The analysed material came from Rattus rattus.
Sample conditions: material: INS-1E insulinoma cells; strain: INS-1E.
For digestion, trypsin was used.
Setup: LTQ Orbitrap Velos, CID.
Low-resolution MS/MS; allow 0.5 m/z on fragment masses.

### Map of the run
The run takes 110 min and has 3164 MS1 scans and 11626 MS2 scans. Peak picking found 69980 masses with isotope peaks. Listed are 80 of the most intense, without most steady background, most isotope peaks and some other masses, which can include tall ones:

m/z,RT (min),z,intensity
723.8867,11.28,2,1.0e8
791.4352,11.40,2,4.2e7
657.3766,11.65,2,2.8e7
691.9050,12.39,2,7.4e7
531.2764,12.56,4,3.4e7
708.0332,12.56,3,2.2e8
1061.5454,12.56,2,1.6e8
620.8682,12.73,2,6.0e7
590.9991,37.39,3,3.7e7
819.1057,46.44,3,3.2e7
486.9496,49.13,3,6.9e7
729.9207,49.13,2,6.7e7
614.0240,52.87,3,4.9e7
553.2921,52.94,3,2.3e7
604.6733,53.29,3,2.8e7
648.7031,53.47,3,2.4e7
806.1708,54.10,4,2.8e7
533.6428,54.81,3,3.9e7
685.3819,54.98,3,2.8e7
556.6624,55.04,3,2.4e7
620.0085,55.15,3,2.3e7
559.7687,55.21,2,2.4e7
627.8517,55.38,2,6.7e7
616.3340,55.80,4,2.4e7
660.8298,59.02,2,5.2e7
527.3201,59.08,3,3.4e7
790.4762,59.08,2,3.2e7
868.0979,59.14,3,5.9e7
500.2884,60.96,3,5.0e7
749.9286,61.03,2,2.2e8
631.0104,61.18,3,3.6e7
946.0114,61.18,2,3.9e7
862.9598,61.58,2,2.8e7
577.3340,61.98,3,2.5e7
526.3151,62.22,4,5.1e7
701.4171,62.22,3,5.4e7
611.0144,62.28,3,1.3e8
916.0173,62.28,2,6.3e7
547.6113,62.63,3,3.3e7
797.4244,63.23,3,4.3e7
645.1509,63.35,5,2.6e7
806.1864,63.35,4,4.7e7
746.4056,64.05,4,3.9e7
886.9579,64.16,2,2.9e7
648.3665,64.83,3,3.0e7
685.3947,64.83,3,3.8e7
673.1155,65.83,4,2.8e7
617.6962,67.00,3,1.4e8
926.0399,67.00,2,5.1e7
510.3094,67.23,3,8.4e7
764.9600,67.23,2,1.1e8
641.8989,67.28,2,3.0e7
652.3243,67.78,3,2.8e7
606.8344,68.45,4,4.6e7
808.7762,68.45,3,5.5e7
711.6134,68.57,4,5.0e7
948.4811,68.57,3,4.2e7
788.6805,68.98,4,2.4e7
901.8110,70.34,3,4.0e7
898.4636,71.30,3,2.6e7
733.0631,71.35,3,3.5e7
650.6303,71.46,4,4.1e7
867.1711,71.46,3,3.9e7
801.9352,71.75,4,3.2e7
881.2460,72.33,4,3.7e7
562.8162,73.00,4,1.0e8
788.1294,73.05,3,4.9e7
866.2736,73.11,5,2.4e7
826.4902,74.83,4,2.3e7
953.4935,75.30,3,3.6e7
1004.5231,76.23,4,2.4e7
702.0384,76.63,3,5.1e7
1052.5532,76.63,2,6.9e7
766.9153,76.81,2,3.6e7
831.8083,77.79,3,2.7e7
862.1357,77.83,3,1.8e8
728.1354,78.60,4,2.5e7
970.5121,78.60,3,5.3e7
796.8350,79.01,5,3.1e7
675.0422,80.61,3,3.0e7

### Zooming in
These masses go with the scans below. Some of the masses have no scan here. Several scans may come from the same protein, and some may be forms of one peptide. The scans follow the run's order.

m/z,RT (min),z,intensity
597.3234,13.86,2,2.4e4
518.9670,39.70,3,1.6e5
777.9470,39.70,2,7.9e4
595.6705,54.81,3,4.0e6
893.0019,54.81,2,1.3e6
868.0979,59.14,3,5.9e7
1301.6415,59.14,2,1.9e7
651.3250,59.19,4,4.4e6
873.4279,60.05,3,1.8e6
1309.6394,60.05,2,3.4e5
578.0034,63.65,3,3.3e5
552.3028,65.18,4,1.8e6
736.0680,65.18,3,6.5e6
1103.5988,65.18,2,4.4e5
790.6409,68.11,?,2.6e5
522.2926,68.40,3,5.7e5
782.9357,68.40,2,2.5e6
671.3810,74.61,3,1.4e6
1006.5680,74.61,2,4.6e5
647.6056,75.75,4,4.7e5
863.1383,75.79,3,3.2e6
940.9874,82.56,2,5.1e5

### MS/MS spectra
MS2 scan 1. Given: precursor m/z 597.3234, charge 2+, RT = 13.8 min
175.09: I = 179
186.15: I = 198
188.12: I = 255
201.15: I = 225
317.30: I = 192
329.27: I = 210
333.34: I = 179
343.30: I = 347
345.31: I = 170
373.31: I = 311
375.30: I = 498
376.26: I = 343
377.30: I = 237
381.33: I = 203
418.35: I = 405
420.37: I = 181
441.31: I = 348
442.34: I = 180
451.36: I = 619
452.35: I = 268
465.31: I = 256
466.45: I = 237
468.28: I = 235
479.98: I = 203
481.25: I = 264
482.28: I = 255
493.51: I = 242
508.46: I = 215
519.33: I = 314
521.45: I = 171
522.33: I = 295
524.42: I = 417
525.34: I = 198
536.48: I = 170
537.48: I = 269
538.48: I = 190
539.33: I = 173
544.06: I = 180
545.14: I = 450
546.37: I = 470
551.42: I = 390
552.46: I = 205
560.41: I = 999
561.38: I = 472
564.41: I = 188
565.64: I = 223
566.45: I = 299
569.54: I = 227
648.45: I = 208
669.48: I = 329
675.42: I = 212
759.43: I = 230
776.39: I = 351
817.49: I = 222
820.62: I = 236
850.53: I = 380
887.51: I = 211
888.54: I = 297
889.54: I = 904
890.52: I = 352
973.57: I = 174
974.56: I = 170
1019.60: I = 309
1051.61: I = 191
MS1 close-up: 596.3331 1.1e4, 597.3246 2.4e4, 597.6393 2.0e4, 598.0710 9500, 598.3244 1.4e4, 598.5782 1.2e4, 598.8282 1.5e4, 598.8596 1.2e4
Peak annotations:
175.09,y1 +R
519.33,y4 +TQD
648.45,y5 +E
776.39,y6 +Q
546.37,b2 +(+304.21)-LQ
675.42,b3 +E
1019.60,b6 +TQD
759.43,b4-NH3
887.51,b5-NH3
418.35,b1 or y3
Leading candidate: (+304.21)-LQETQDR (90%)

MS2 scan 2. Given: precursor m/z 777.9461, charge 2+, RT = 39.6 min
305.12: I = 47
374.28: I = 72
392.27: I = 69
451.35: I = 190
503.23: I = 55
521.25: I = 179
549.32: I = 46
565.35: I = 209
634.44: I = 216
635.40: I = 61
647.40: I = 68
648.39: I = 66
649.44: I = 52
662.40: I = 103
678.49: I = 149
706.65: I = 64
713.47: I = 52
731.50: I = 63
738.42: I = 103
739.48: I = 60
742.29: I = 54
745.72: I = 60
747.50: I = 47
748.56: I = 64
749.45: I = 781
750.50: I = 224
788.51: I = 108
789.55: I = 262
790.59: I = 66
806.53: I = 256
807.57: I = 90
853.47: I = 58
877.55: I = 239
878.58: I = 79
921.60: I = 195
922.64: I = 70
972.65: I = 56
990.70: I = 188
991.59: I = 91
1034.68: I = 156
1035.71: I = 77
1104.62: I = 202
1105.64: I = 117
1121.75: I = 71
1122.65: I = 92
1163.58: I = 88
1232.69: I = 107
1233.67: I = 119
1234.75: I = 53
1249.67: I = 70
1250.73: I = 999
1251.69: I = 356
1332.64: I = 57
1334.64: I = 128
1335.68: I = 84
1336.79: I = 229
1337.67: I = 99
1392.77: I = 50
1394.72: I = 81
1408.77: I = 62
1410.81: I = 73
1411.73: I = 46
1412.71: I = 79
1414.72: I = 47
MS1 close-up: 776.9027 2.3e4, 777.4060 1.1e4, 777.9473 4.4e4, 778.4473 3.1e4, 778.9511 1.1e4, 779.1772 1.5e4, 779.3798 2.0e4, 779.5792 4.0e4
Peak annotations:
451.35,y1 +K(+304.21)
565.35,y2 +N
678.49,y3 +I
806.53,y4 +Q
921.60,y5 +D
1034.68,y6 +I
1163.58,y7 +E
392.27,b1 +(+304.21)-S
521.25,b2 +E
634.44,b3 +I
749.45,b4 +D
877.55,b5 +Q
990.70,b6 +I
1104.62,b7 +N
788.51,y4-H2O
789.55,y4-NH3
503.23,b2-H2O
731.50,b4-H2O
972.65,b6-H2O
635.40,b3 iso1
750.50,b4 iso1
790.59,y4-NH3 iso1
807.57,y4 iso1
878.58,b5 iso1
922.64,y5 iso1
991.59,b6 iso1
1035.71,y6 iso1
1105.64,b7 iso1
Leading candidate: (+304.21)-SEIDQINK(+304.21) (99%)

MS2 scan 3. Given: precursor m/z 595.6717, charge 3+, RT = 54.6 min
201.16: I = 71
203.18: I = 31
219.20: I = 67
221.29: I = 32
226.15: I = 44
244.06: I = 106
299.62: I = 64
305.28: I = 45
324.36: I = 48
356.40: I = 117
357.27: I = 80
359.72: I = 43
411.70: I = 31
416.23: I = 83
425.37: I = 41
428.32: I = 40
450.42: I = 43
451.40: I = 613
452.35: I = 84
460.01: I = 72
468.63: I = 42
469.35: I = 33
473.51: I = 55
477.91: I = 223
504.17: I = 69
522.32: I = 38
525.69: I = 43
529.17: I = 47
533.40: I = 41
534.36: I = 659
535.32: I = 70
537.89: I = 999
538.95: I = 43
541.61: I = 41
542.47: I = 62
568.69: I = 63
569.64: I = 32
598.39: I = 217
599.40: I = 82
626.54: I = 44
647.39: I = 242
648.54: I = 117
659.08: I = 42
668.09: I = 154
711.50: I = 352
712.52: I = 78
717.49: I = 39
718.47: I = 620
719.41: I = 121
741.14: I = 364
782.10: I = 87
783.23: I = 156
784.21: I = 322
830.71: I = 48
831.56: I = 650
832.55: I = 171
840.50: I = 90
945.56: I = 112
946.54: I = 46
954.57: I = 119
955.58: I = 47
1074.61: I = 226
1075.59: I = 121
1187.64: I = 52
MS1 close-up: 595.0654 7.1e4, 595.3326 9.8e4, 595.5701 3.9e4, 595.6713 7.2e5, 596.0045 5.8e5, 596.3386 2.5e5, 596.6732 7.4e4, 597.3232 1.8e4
Peak annotations:
451.40,y1 +K(+304.21)
598.39,y2 +M(+15.99)
711.50,y3 +L
356.40,y3²⁺
840.50,y4 +E
954.57,y5 +N
477.91,y5²⁺
626.54,y8²⁺ +IAI
647.39,b3 +(+304.21)-NDI
718.47,b4 +A
831.56,b5 +I
416.23,b5²⁺
945.56,b6 +N
473.51,b6²⁺
1074.61,b7 +E
537.89,b7²⁺
1187.64,b8 +L
668.09,b9²⁺ +M(+15.99)
534.36,b2 or y6²⁺
452.35,y1 iso1
599.40,y2 iso1
648.54,b3 iso1
712.52,y3 iso1
719.41,b4 iso1
832.55,b5 iso1
946.54,b6 iso1
955.58,y5 iso1
1075.59,b7 iso1
Leading candidate: (+304.21)-NDIAINELM(+15.99)K(+304.21) (99%)

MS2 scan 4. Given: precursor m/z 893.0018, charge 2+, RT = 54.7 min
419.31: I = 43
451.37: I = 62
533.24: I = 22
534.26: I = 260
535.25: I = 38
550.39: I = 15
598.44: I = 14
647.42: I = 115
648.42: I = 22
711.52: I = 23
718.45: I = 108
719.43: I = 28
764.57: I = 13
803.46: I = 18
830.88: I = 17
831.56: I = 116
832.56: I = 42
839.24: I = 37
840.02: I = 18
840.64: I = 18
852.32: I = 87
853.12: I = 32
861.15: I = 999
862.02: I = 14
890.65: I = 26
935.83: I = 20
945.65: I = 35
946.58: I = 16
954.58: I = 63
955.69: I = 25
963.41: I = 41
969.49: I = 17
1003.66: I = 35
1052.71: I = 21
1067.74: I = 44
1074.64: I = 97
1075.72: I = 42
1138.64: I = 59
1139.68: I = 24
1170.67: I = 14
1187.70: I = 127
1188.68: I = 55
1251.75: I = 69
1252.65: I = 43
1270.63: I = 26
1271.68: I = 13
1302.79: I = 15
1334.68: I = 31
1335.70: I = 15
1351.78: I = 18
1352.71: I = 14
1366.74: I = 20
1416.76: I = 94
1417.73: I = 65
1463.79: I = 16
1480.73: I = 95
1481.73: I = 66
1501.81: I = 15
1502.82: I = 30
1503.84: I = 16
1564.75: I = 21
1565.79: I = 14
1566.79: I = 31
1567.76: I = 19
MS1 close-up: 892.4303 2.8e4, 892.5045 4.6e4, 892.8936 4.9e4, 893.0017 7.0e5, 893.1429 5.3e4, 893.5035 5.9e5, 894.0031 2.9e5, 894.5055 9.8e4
The same neutral mass as scan 3, at another charge and at about the same time. The peaks in common include that scan's b5, b6, b7, b8, y1, y2, y3 and y5.
Peak annotations:
451.37,y1 +K(+304.21)
598.44,y2 +M(+15.99)
711.52,y3 +L
954.58,y5 +NE
1067.74,y6 +I
1138.64,y7 +A
1251.75,y8 +I
1366.74,y9 +D
419.31,b1 +(+304.21)-N
534.26,b2 +D
647.42,b3 +I
718.45,b4 +A
831.56,b5 +I
945.65,b6 +N
1074.64,b7 +E
1187.70,b8 +L
1334.68,b9 +M(+15.99)
535.25,b2 iso1
648.42,b3 iso1
719.43,b4 iso1
832.56,b5 iso1
946.58,b6 iso1
955.69,y5 iso1
1075.72,b7 iso1
1139.68,y7 iso1
1188.68,b8 iso1
1252.65,y8 iso1
1335.70,b9 iso1
Leading candidate: (+304.21)-NDIAINELM(+15.99)K(+304.21) (99%)

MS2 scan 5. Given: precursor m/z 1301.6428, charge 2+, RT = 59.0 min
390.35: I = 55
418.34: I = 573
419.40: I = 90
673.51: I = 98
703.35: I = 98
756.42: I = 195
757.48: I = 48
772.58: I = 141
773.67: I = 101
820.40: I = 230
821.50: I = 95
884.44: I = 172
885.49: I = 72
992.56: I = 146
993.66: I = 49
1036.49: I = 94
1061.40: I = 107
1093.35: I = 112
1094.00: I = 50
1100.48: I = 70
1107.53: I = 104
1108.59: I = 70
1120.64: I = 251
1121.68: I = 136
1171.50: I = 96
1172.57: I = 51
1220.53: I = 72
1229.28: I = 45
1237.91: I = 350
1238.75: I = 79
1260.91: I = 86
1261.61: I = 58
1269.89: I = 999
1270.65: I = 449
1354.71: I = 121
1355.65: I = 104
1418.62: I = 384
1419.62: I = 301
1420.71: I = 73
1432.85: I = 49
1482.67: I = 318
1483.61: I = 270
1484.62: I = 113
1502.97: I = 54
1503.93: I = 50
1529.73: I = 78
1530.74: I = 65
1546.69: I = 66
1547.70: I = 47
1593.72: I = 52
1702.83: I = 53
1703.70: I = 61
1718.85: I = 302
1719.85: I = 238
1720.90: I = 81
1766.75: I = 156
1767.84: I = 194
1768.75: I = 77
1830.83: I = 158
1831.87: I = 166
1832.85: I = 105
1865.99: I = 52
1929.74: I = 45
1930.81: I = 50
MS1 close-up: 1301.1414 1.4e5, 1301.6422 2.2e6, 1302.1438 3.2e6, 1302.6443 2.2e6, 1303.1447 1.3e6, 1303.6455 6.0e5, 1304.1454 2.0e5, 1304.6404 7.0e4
Peak annotations:
884.44,y7
1100.48,y9 +TD
1171.50,y10 +A
1482.67,y13 +PTL
1830.83,y16 +GYQ
1093.35,y20²⁺
418.34,b1 +(+304.21)-I
673.51,b4 +PSA
772.58,b5 +V
992.56,b7 +GY
1120.64,b8 +Q
1502.97,b12
1718.85,b14 +TD
1865.99,b15 +M(+15.99)
1593.72,y14-NH3
390.35,a1
419.40,b1 iso1
885.49,y7 iso1
993.66,b7 iso1
1121.68,b8 iso1
1172.57,y10 iso1
1483.61,y13 iso1
1503.93,b12 iso1
1719.85,b14 iso1
1831.87,y16 iso1
Leading candidate: (+304.21)-IPSAVGYQPTLATDM(+15.99)GTM(+15.99)QER (90%)

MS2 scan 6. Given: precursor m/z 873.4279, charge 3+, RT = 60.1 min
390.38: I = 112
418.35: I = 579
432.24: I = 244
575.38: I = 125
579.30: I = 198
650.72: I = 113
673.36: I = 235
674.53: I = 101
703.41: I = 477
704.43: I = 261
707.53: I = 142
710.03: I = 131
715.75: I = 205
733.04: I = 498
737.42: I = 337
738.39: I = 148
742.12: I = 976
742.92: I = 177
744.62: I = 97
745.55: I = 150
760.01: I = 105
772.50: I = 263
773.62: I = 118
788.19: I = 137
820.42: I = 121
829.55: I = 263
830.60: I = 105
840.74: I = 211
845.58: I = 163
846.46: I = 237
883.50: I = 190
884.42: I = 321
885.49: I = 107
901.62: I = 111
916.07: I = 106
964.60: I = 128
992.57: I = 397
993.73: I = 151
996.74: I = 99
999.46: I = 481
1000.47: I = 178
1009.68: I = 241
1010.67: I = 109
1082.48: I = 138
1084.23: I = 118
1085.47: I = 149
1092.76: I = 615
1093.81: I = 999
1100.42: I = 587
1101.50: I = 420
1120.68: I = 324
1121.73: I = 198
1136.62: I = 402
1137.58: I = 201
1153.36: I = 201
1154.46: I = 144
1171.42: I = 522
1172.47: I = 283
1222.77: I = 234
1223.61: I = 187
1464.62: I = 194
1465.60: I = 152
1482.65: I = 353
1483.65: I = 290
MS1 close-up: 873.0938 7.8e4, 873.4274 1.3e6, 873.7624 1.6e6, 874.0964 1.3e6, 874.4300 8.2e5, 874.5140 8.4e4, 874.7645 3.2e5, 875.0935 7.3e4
Against scan 5, the neutral mass is about 15.99 Da heavier. Shared peaks include scan 5's b1, y7, y9, y10 and y13. Moved by the same mass: that scan's b8 to 1136.62.
Peak annotations:
432.24,y3 +QER
884.42,y7
999.46,y8 +D
1100.42,y9 +T
1171.42,y10 +A
1482.65,y13 +PTL
742.12,y13²⁺
916.07,y16²⁺ +GYQ
418.35,b1 +(+304.21)-I
845.58,b6
1136.62,b8 +YQ
760.01,b12²⁺
1093.81,b18²⁺
1222.77,b20²⁺ +QE
1464.62,y13-H2O
390.38,a1
885.49,y7 iso1
1000.47,y8 iso1
1101.50,y9 iso1
1137.58,b8 iso1
1172.47,y10 iso1
1465.60,y13-H2O iso1
1483.65,y13 iso1
Leading candidate: (+304.21)-IP(+15.99)SAVGYQPTLATDM(+31.99)GTMQER (75%); or (+304.21)-IPSAVGYQP(+15.99)TLATDM(+31.99)GTMQER (15%)

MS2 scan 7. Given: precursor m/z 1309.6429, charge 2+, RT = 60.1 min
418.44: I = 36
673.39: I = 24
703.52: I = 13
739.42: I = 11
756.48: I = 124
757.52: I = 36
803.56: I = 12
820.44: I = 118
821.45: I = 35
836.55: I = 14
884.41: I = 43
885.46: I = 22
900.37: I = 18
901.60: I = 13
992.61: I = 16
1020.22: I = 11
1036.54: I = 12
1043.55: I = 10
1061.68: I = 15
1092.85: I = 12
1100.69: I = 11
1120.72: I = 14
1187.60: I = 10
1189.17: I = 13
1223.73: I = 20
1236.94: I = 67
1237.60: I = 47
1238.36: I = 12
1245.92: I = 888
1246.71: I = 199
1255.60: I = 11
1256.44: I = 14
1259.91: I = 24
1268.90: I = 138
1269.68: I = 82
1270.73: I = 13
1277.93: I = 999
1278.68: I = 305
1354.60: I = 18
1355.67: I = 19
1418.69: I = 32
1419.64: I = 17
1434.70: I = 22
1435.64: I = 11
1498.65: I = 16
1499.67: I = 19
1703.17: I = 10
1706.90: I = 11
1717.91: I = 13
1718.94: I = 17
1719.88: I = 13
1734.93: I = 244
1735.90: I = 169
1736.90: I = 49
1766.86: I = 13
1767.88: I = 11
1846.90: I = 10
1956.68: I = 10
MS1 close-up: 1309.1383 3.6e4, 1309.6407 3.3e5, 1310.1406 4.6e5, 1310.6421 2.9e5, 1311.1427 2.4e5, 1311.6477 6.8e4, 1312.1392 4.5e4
Peak annotations:
418.44,b1 +(+304.21)-I
673.39,b4 +PSA
Leading candidate: (+304.21)-IPSAVGYQPTLATDM(+31.99)GTM(+15.99)QER (30%); or (+304.21)-IPSAVGYQP(+15.99)TLATDM(+31.99)GTMQER (10%)

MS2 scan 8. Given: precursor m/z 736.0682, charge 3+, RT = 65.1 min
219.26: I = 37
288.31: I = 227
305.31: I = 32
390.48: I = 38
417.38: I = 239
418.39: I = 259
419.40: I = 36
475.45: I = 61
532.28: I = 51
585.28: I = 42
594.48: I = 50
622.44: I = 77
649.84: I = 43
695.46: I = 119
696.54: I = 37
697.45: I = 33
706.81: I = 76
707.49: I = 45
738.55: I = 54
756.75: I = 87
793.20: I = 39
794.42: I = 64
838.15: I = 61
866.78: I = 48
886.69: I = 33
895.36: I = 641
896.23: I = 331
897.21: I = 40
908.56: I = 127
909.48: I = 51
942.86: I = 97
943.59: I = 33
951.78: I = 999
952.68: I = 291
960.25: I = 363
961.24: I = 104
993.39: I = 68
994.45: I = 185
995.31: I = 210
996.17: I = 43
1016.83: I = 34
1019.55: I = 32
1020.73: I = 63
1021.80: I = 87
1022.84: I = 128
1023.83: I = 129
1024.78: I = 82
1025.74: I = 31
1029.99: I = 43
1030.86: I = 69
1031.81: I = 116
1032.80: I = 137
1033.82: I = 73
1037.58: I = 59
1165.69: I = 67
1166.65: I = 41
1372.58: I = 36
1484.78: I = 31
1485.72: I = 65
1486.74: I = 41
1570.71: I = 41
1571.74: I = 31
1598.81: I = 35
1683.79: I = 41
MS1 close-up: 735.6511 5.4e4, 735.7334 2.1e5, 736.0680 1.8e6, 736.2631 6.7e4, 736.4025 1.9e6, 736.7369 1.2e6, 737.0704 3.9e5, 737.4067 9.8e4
Peak annotations:
288.31,y2 +LR
417.38,y3 +E
532.28,y4 +D
695.46,y5 +Y
794.42,y6 +V
908.56,y7 +N
1037.58,y8 +E
793.20,y10²⁺ +DK(+304.21)
866.78,y11²⁺ +F
418.39,b1 +(+304.21)-L
475.45,b2 +G
622.44,b3 +F
756.75,b8²⁺
838.15,b9²⁺ +Y
960.25,b11²⁺ +DE
1016.83,b12²⁺ +L
1019.55,y8-H2O
390.48,a1
594.48,a3
895.36,y12²⁺ or b10²⁺
419.40,b1 iso1
696.54,y5 iso1
909.48,y7 iso1
Leading candidate: (+304.21)-LGFDK(+304.21)ENVYDELR (99%)

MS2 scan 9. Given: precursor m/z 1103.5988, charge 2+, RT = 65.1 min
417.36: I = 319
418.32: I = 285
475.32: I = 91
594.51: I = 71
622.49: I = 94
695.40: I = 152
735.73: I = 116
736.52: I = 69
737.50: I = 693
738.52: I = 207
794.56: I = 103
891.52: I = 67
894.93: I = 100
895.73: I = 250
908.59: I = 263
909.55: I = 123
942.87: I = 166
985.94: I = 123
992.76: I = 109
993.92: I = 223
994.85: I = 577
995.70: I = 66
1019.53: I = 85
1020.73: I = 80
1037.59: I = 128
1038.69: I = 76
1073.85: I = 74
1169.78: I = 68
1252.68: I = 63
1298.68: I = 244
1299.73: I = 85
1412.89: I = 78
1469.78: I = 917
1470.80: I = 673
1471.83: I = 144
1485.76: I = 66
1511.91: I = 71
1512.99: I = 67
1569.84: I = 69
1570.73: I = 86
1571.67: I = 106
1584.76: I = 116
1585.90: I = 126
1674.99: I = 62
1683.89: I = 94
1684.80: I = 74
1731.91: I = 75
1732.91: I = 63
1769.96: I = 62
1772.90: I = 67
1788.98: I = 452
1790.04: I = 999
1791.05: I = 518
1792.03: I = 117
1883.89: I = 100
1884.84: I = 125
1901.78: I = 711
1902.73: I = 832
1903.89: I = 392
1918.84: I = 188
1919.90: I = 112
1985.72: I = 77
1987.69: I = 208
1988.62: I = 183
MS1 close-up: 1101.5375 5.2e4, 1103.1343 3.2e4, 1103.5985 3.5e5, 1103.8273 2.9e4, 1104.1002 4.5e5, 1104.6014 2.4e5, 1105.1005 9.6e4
Same neutral mass as scan 8, in a different charge state and at about the same time. The peaks in common include scan 8's b1, b2, b3, y3, y5, y6, y7 and y8.
Peak annotations:
417.36,y3 +ELR
695.40,y5 +YD
794.56,y6 +V
908.59,y7 +N
1037.59,y8 +E
1469.78,y9 +K(+304.21)
735.73,y9²⁺
1584.76,y10 +D
1731.91,y11 +F
1788.98,y12 +G
894.93,y12²⁺
418.32,b1 +(+304.21)-L
475.32,b2 +G
622.49,b3 +F
737.50,b4 +D
1169.78,b5 +K(+304.21)
1412.89,b7 +EN
1511.91,b8 +V
1674.99,b9 +Y
1790.04,b10 +D
895.73,b10²⁺
891.52,y7-NH3
1019.53,y8-H2O
1772.90,b10-NH3
594.51,a3
738.52,b4 iso1
909.55,y7 iso1
1038.69,y8 iso1
1470.80,y9 iso1
1512.99,b8 iso1
1585.90,y10 iso1
1732.91,y11 iso1
1791.05,b10 iso1
Leading candidate: (+304.21)-LGFDK(+304.21)ENVYDELR (99%)

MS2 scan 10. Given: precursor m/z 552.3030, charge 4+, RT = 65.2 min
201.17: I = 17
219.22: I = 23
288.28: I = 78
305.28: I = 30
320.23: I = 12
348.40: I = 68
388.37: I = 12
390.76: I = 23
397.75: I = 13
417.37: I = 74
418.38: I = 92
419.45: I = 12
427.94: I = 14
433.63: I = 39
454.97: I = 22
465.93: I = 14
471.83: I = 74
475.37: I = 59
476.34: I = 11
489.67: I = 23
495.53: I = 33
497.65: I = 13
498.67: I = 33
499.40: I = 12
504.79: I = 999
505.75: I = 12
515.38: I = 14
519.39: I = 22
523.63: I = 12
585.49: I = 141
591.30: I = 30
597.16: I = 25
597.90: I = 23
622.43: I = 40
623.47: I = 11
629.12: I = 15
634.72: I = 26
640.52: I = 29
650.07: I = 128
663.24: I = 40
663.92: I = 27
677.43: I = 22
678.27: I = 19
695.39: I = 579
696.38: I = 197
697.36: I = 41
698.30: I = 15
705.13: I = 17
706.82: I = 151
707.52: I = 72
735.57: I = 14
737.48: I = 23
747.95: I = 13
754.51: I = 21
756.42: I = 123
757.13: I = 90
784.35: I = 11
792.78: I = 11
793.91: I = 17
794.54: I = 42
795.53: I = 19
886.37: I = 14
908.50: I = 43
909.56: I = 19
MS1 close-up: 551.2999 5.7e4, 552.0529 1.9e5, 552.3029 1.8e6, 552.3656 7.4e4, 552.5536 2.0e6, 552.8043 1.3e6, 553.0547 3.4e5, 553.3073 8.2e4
Same neutral mass as scan 8, at another charge and at about the same time. Shared peaks include that scan's b2, b3, b8²⁺, y2, y3, y5, y6 and y7.
Peak annotations:
288.28,y2 +LR
417.37,y3 +E
695.39,y5 +YD
348.40,y5²⁺
794.54,y6 +V
908.50,y7 +N
454.97,y7²⁺
519.39,y8²⁺ +E
418.38,b1 +(+304.21)-L
475.37,b2 +G
622.43,b3 +F
737.48,b4 +D
585.49,b5²⁺ +K(+304.21)
650.07,b6²⁺ +E
706.82,b7²⁺ +N
756.42,b8²⁺ +V
677.43,y5-H2O
419.45,b1 iso1
476.34,b2 iso1
623.47,b3 iso1
696.38,y5 iso1
795.53,y6 iso1
909.56,y7 iso1
Leading candidate: (+304.21)-LGFDK(+304.21)ENVYDELR (99%)

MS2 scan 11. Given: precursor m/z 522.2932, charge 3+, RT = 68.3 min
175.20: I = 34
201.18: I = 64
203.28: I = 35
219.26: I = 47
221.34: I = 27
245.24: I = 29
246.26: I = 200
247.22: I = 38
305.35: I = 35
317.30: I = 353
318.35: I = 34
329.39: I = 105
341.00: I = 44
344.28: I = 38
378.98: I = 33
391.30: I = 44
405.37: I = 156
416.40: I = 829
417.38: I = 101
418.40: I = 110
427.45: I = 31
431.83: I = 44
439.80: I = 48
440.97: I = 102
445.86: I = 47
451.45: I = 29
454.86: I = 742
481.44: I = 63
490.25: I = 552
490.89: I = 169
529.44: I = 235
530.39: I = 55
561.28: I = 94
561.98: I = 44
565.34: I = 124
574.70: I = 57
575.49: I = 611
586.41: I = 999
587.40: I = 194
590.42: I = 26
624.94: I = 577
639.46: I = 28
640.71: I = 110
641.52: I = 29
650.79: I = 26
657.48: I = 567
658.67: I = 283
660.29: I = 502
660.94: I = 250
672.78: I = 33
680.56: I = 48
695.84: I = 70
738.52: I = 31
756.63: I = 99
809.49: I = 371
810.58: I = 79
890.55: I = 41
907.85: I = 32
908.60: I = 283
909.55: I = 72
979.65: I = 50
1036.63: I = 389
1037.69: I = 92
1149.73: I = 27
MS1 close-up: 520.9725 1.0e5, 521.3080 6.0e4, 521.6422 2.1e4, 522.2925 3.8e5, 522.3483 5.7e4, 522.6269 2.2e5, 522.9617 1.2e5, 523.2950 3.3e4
Peak annotations:
175.20,y1 +R
246.26,y2 +A
317.30,y3 +A
416.40,y4 +V
529.44,y5 +I
586.41,y6 +G
657.48,y7 +A
329.39,y7²⁺
756.63,y8 +V
378.98,y8²⁺
418.40,b1 +(+304.21)-L
680.56,b3 +M(+15.99)D
809.49,b4 +E
405.37,b4²⁺
908.60,b5 +V
454.86,b5²⁺
979.65,b6 +A
490.25,b6²⁺
1036.63,b7 +G
1149.73,b8 +I
575.49,b8²⁺
624.94,b9²⁺ +V
660.29,b10²⁺ +A
890.55,b5-H2O
481.44,b6-H2O²⁺
565.34,b2 or y11-H2O²⁺
417.38,y4 iso1
530.39,y5 iso1
587.40,y6 iso1
658.67,y7 iso1
810.58,b4 iso1
909.55,b5 iso1
1037.69,b7 iso1
Leading candidate: (+304.21)-LM(+15.99)DEVAGIVAAR (99%)

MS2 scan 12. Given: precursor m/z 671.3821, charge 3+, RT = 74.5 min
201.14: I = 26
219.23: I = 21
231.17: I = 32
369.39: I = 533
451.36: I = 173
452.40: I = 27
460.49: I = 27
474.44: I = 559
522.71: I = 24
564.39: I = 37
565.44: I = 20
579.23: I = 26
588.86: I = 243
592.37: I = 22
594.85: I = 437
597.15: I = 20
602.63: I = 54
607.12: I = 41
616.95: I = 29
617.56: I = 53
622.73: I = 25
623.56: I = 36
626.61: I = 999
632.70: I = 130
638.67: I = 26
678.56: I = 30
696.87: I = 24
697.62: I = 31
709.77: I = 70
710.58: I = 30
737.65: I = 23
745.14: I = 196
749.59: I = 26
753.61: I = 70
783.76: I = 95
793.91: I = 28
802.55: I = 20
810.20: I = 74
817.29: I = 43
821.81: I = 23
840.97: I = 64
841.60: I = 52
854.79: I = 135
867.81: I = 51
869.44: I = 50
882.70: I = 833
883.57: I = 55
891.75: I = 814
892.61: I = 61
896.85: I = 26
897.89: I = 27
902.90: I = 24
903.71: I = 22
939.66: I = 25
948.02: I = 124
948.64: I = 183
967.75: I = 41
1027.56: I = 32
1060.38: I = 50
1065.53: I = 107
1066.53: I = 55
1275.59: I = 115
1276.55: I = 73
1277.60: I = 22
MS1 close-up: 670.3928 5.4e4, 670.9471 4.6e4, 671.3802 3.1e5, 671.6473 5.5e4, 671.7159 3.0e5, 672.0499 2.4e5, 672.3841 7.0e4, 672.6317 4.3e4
Peak annotations:
1065.53,y9
1275.59,y11 +PL
737.65,b1 +(+304.21)-K(+304.21)
369.39,b1²⁺
474.44,b3²⁺ +PL
783.76,b8²⁺
891.75,b10²⁺ +DT
882.70,b10-H2O²⁺
948.02,b11²⁺ or b3
1066.53,y9 iso1
1276.55,y11 iso1
Leading candidate: (+304.21)-K(+304.21)PLPC(+57.02)VDFDTLV (99%)

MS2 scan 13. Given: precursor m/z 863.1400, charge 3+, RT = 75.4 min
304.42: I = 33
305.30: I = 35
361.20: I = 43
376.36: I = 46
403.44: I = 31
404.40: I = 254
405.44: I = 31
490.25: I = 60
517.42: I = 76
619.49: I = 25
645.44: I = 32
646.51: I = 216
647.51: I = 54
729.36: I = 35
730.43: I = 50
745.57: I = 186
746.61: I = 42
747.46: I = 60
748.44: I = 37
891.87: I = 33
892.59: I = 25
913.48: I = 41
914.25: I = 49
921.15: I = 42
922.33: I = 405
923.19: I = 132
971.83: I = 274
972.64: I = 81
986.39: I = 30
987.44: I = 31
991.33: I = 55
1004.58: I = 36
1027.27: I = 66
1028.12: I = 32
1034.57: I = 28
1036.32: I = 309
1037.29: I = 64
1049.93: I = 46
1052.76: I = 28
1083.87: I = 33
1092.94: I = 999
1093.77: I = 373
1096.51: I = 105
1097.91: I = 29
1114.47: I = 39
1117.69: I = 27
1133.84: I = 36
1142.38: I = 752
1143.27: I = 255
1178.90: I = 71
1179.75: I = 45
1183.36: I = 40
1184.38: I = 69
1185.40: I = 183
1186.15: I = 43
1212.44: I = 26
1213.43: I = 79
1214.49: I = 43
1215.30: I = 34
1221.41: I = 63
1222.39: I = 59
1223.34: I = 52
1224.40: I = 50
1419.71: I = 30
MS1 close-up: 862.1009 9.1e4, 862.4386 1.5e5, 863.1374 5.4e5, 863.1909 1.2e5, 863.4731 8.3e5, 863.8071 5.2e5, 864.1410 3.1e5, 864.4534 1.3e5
Peak annotations:
361.20,y3 +EGR
490.25,y4 +E
619.49,y5 +E
747.46,y6 +Q
1004.58,y8 +QE
922.33,y15²⁺
971.83,y16²⁺ +V
1036.32,y17²⁺ +E
1092.94,y18²⁺ +L
404.40,b1 +(+304.21)-V
517.42,b2 +L
646.51,b3 +E
745.57,b4 +V
1052.76,b7 +PPI
921.15,b13²⁺
1178.90,b17²⁺
729.36,y6-H2O
730.43,y6-NH3
987.44,y8-NH3
1419.71,y11-NH3
1133.84,b8-H2O
376.36,a1
405.44,b1 iso1
647.51,b3 iso1
746.61,b4 iso1
748.44,y6 iso1
Leading candidate: (+304.21)-VLEVPPIVYLRQEQEEEGR (99%)

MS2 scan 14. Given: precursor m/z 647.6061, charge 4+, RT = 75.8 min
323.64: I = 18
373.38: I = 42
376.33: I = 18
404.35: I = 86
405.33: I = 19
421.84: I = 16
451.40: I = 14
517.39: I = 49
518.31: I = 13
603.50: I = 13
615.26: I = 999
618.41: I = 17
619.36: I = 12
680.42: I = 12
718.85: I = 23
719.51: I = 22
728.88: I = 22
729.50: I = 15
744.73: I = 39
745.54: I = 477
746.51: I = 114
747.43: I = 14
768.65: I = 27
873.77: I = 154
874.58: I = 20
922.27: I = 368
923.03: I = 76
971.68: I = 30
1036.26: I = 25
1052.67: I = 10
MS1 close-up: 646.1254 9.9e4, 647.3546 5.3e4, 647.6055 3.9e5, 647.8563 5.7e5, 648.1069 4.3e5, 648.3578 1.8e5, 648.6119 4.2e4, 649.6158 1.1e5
Same neutral mass as scan 13, in a different charge state and at about the same time. Shared peaks include that scan's b1, b2, b4, y15²⁺, y16²⁺ and y17²⁺.
Peak annotations:
718.85,y11²⁺
768.65,y12²⁺ +V
873.77,y14²⁺ +PI
922.27,y15²⁺ +P
615.26,y15³⁺
971.68,y16²⁺ +V
1036.26,y17²⁺ +E
728.88,y18³⁺ +L
404.35,b1 +(+304.21)-V
517.39,b2 +L
745.54,b4 +EV
373.38,b4²⁺
405.33,b1 iso1
518.31,b2 iso1
746.51,b4 iso1
Leading candidate: (+304.21)-VLEVPPIVYLRQEQEEEGR (99%)

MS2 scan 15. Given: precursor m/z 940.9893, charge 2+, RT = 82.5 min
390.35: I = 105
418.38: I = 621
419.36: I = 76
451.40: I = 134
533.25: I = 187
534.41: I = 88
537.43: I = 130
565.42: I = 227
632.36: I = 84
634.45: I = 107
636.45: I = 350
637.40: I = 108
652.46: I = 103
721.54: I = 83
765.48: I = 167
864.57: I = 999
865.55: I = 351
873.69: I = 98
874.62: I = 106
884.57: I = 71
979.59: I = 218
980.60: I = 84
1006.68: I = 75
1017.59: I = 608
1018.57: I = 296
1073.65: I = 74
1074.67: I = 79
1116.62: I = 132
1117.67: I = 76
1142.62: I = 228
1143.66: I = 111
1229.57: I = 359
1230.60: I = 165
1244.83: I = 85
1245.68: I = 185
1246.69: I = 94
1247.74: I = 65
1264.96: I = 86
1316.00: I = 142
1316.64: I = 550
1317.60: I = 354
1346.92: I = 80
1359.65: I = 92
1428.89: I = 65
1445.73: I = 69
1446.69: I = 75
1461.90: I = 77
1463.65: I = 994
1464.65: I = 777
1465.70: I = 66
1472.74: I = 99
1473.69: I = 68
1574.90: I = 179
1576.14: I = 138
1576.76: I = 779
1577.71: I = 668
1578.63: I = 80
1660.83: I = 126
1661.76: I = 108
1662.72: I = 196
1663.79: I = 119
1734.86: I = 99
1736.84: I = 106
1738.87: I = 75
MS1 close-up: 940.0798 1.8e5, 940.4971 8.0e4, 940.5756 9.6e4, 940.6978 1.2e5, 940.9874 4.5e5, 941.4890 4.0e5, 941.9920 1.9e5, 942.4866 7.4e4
Peak annotations:
636.45,y5
765.48,y6 +E
864.57,y7 +V
979.59,y8 +D
1142.62,y9 +Y
1229.57,y10 +S
1316.64,y11 +S
1463.65,y12 +F
418.38,b1 +(+304.21)-L
565.42,b2 +F
652.46,b3 +S
1017.59,b6 +SYD
1116.62,b7 +V
1245.68,b8 +E
1359.65,b9 +N
1472.74,b10 +I
1445.73,y12-H2O
1446.69,y12-NH3
634.45,b3-H2O
721.54,b4-H2O
884.57,b5-H2O
390.35,a1
537.43,a2
874.62,a5
419.36,b1 iso1
637.40,y5 iso1
865.55,y7 iso1
980.60,y8 iso1
1018.57,b6 iso1
1117.67,b7 iso1
1143.66,y9 iso1
1230.60,y10 iso1
1246.69,b8 iso1
1317.60,y11 iso1
1464.65,y12 iso1
1473.69,b10 iso1
Leading candidate: (+304.21)-LFSSYDVENIFSR (99%)

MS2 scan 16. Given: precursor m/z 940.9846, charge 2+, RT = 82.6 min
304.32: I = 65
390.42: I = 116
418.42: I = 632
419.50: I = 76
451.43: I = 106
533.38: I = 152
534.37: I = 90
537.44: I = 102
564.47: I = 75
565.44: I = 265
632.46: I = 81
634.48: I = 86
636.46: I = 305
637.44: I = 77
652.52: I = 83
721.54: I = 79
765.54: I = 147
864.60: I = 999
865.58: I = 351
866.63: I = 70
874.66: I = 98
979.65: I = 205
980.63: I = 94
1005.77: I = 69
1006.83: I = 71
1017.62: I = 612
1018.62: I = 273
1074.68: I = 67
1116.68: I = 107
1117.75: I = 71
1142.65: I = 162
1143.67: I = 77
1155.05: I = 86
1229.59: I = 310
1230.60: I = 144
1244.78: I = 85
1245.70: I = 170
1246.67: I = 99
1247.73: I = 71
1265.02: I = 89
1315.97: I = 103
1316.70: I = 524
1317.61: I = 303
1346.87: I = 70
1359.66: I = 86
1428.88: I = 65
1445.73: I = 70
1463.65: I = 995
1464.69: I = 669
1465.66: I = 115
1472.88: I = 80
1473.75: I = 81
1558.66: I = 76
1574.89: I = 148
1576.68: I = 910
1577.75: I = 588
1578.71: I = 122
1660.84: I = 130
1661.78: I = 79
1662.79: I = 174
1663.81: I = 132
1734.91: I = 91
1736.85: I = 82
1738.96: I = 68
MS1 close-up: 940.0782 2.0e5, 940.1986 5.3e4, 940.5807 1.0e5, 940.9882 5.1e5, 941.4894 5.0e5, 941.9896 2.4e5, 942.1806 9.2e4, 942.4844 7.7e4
The same precursor as scan 15 and at about the same time. The peaks in common include scan 15's y5, y6, y7, y8, y9, y10, y11 and y12.
Peak annotations:
636.46,y5
765.54,y6 +E
864.60,y7 +V
979.65,y8 +D
1142.65,y9 +Y
1229.59,y10 +S
1316.70,y11 +S
1463.65,y12 +F
418.42,b1 +(+304.21)-L
565.44,b2 +F
652.52,b3 +S
1017.62,b6 +SYD
1116.68,b7 +V
1245.70,b8 +E
1359.66,b9 +N
1472.88,b10 +I
1445.73,y12-H2O
634.48,b3-H2O
721.54,b4-H2O
390.42,a1
537.44,a2
874.66,a5
419.50,b1 iso1
637.44,y5 iso1
865.58,y7 iso1
980.63,y8 iso1
1018.62,b6 iso1
1117.75,b7 iso1
1143.67,y9 iso1
1230.60,y10 iso1
1246.67,b8 iso1
1317.61,y11 iso1
1464.69,y12 iso1
1473.75,b10 iso1
Leading candidate: (+304.21)-LFSSYDVENIFSR (99%)

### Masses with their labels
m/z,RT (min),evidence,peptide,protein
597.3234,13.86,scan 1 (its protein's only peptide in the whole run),(+304.21)-LQETQDR,Ankrd62l (rests on one peptide)
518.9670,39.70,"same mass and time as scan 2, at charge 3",(+304.21)-SEIDQINK(+304.21),Cdk11b
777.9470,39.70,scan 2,(+304.21)-SEIDQINK(+304.21),Cdk11b
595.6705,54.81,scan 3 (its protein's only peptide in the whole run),(+304.21)-NDIAINELM(+15.99)K(+304.21),Psmd7 (rests on one peptide)
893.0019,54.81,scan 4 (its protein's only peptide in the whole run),(+304.21)-NDIAINELM(+15.99)K(+304.21),Psmd7 (rests on one peptide)
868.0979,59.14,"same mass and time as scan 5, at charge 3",(+304.21)-IPSAVGYQPTLATDM(+15.99)GTM(+15.99)QER,Atp5f1b
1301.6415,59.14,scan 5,(+304.21)-IPSAVGYQPTLATDM(+15.99)GTM(+15.99)QER,Atp5f1b
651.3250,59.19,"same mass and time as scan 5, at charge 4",(+304.21)-IPSAVGYQPTLATDM(+15.99)GTM(+15.99)QER,Atp5f1b
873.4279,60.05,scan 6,(+304.21)-IP(+15.99)SAVGYQPTLATDM(+31.99)GTMQER (site uncertain),Atp5f1b
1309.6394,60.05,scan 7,(+304.21)-IPSAVGYQPTLATDM(+31.99)GTM(+15.99)QER (only a guess),"Atp5f1b, if the peptide is right"
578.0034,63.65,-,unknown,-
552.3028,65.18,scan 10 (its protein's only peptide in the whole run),(+304.21)-LGFDK(+304.21)ENVYDELR,Smarca5 (rests on one peptide)
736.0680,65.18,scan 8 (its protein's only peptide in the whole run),(+304.21)-LGFDK(+304.21)ENVYDELR,Smarca5 (rests on one peptide)
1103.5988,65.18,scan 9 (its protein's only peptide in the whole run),(+304.21)-LGFDK(+304.21)ENVYDELR,Smarca5 (rests on one peptide)
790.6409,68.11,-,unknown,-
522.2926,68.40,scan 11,(+304.21)-LM(+15.99)DEVAGIVAAR,Acot7
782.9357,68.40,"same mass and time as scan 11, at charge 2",(+304.21)-LM(+15.99)DEVAGIVAAR,Acot7
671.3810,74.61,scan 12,(+304.21)-K(+304.21)PLPC(+57.02)VDFDTLV,Lpin3
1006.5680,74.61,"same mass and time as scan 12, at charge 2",(+304.21)-K(+304.21)PLPC(+57.02)VDFDTLV,Lpin3
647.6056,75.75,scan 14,(+304.21)-VLEVPPIVYLRQEQEEEGR,Acot7
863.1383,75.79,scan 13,(+304.21)-VLEVPPIVYLRQEQEEEGR,Acot7
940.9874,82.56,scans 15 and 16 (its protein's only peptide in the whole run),(+304.21)-LFSSYDVENIFSR,Sos1 (rests on one peptide)

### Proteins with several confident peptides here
- Scans 11, 13 and 14: 2 peptides of Cytosolic acyl coenzyme A thioester hydrolase (Acot7, Q64559, Rattus norvegicus). These scans cover residues 174-192 and 254-265 of its 381 residues.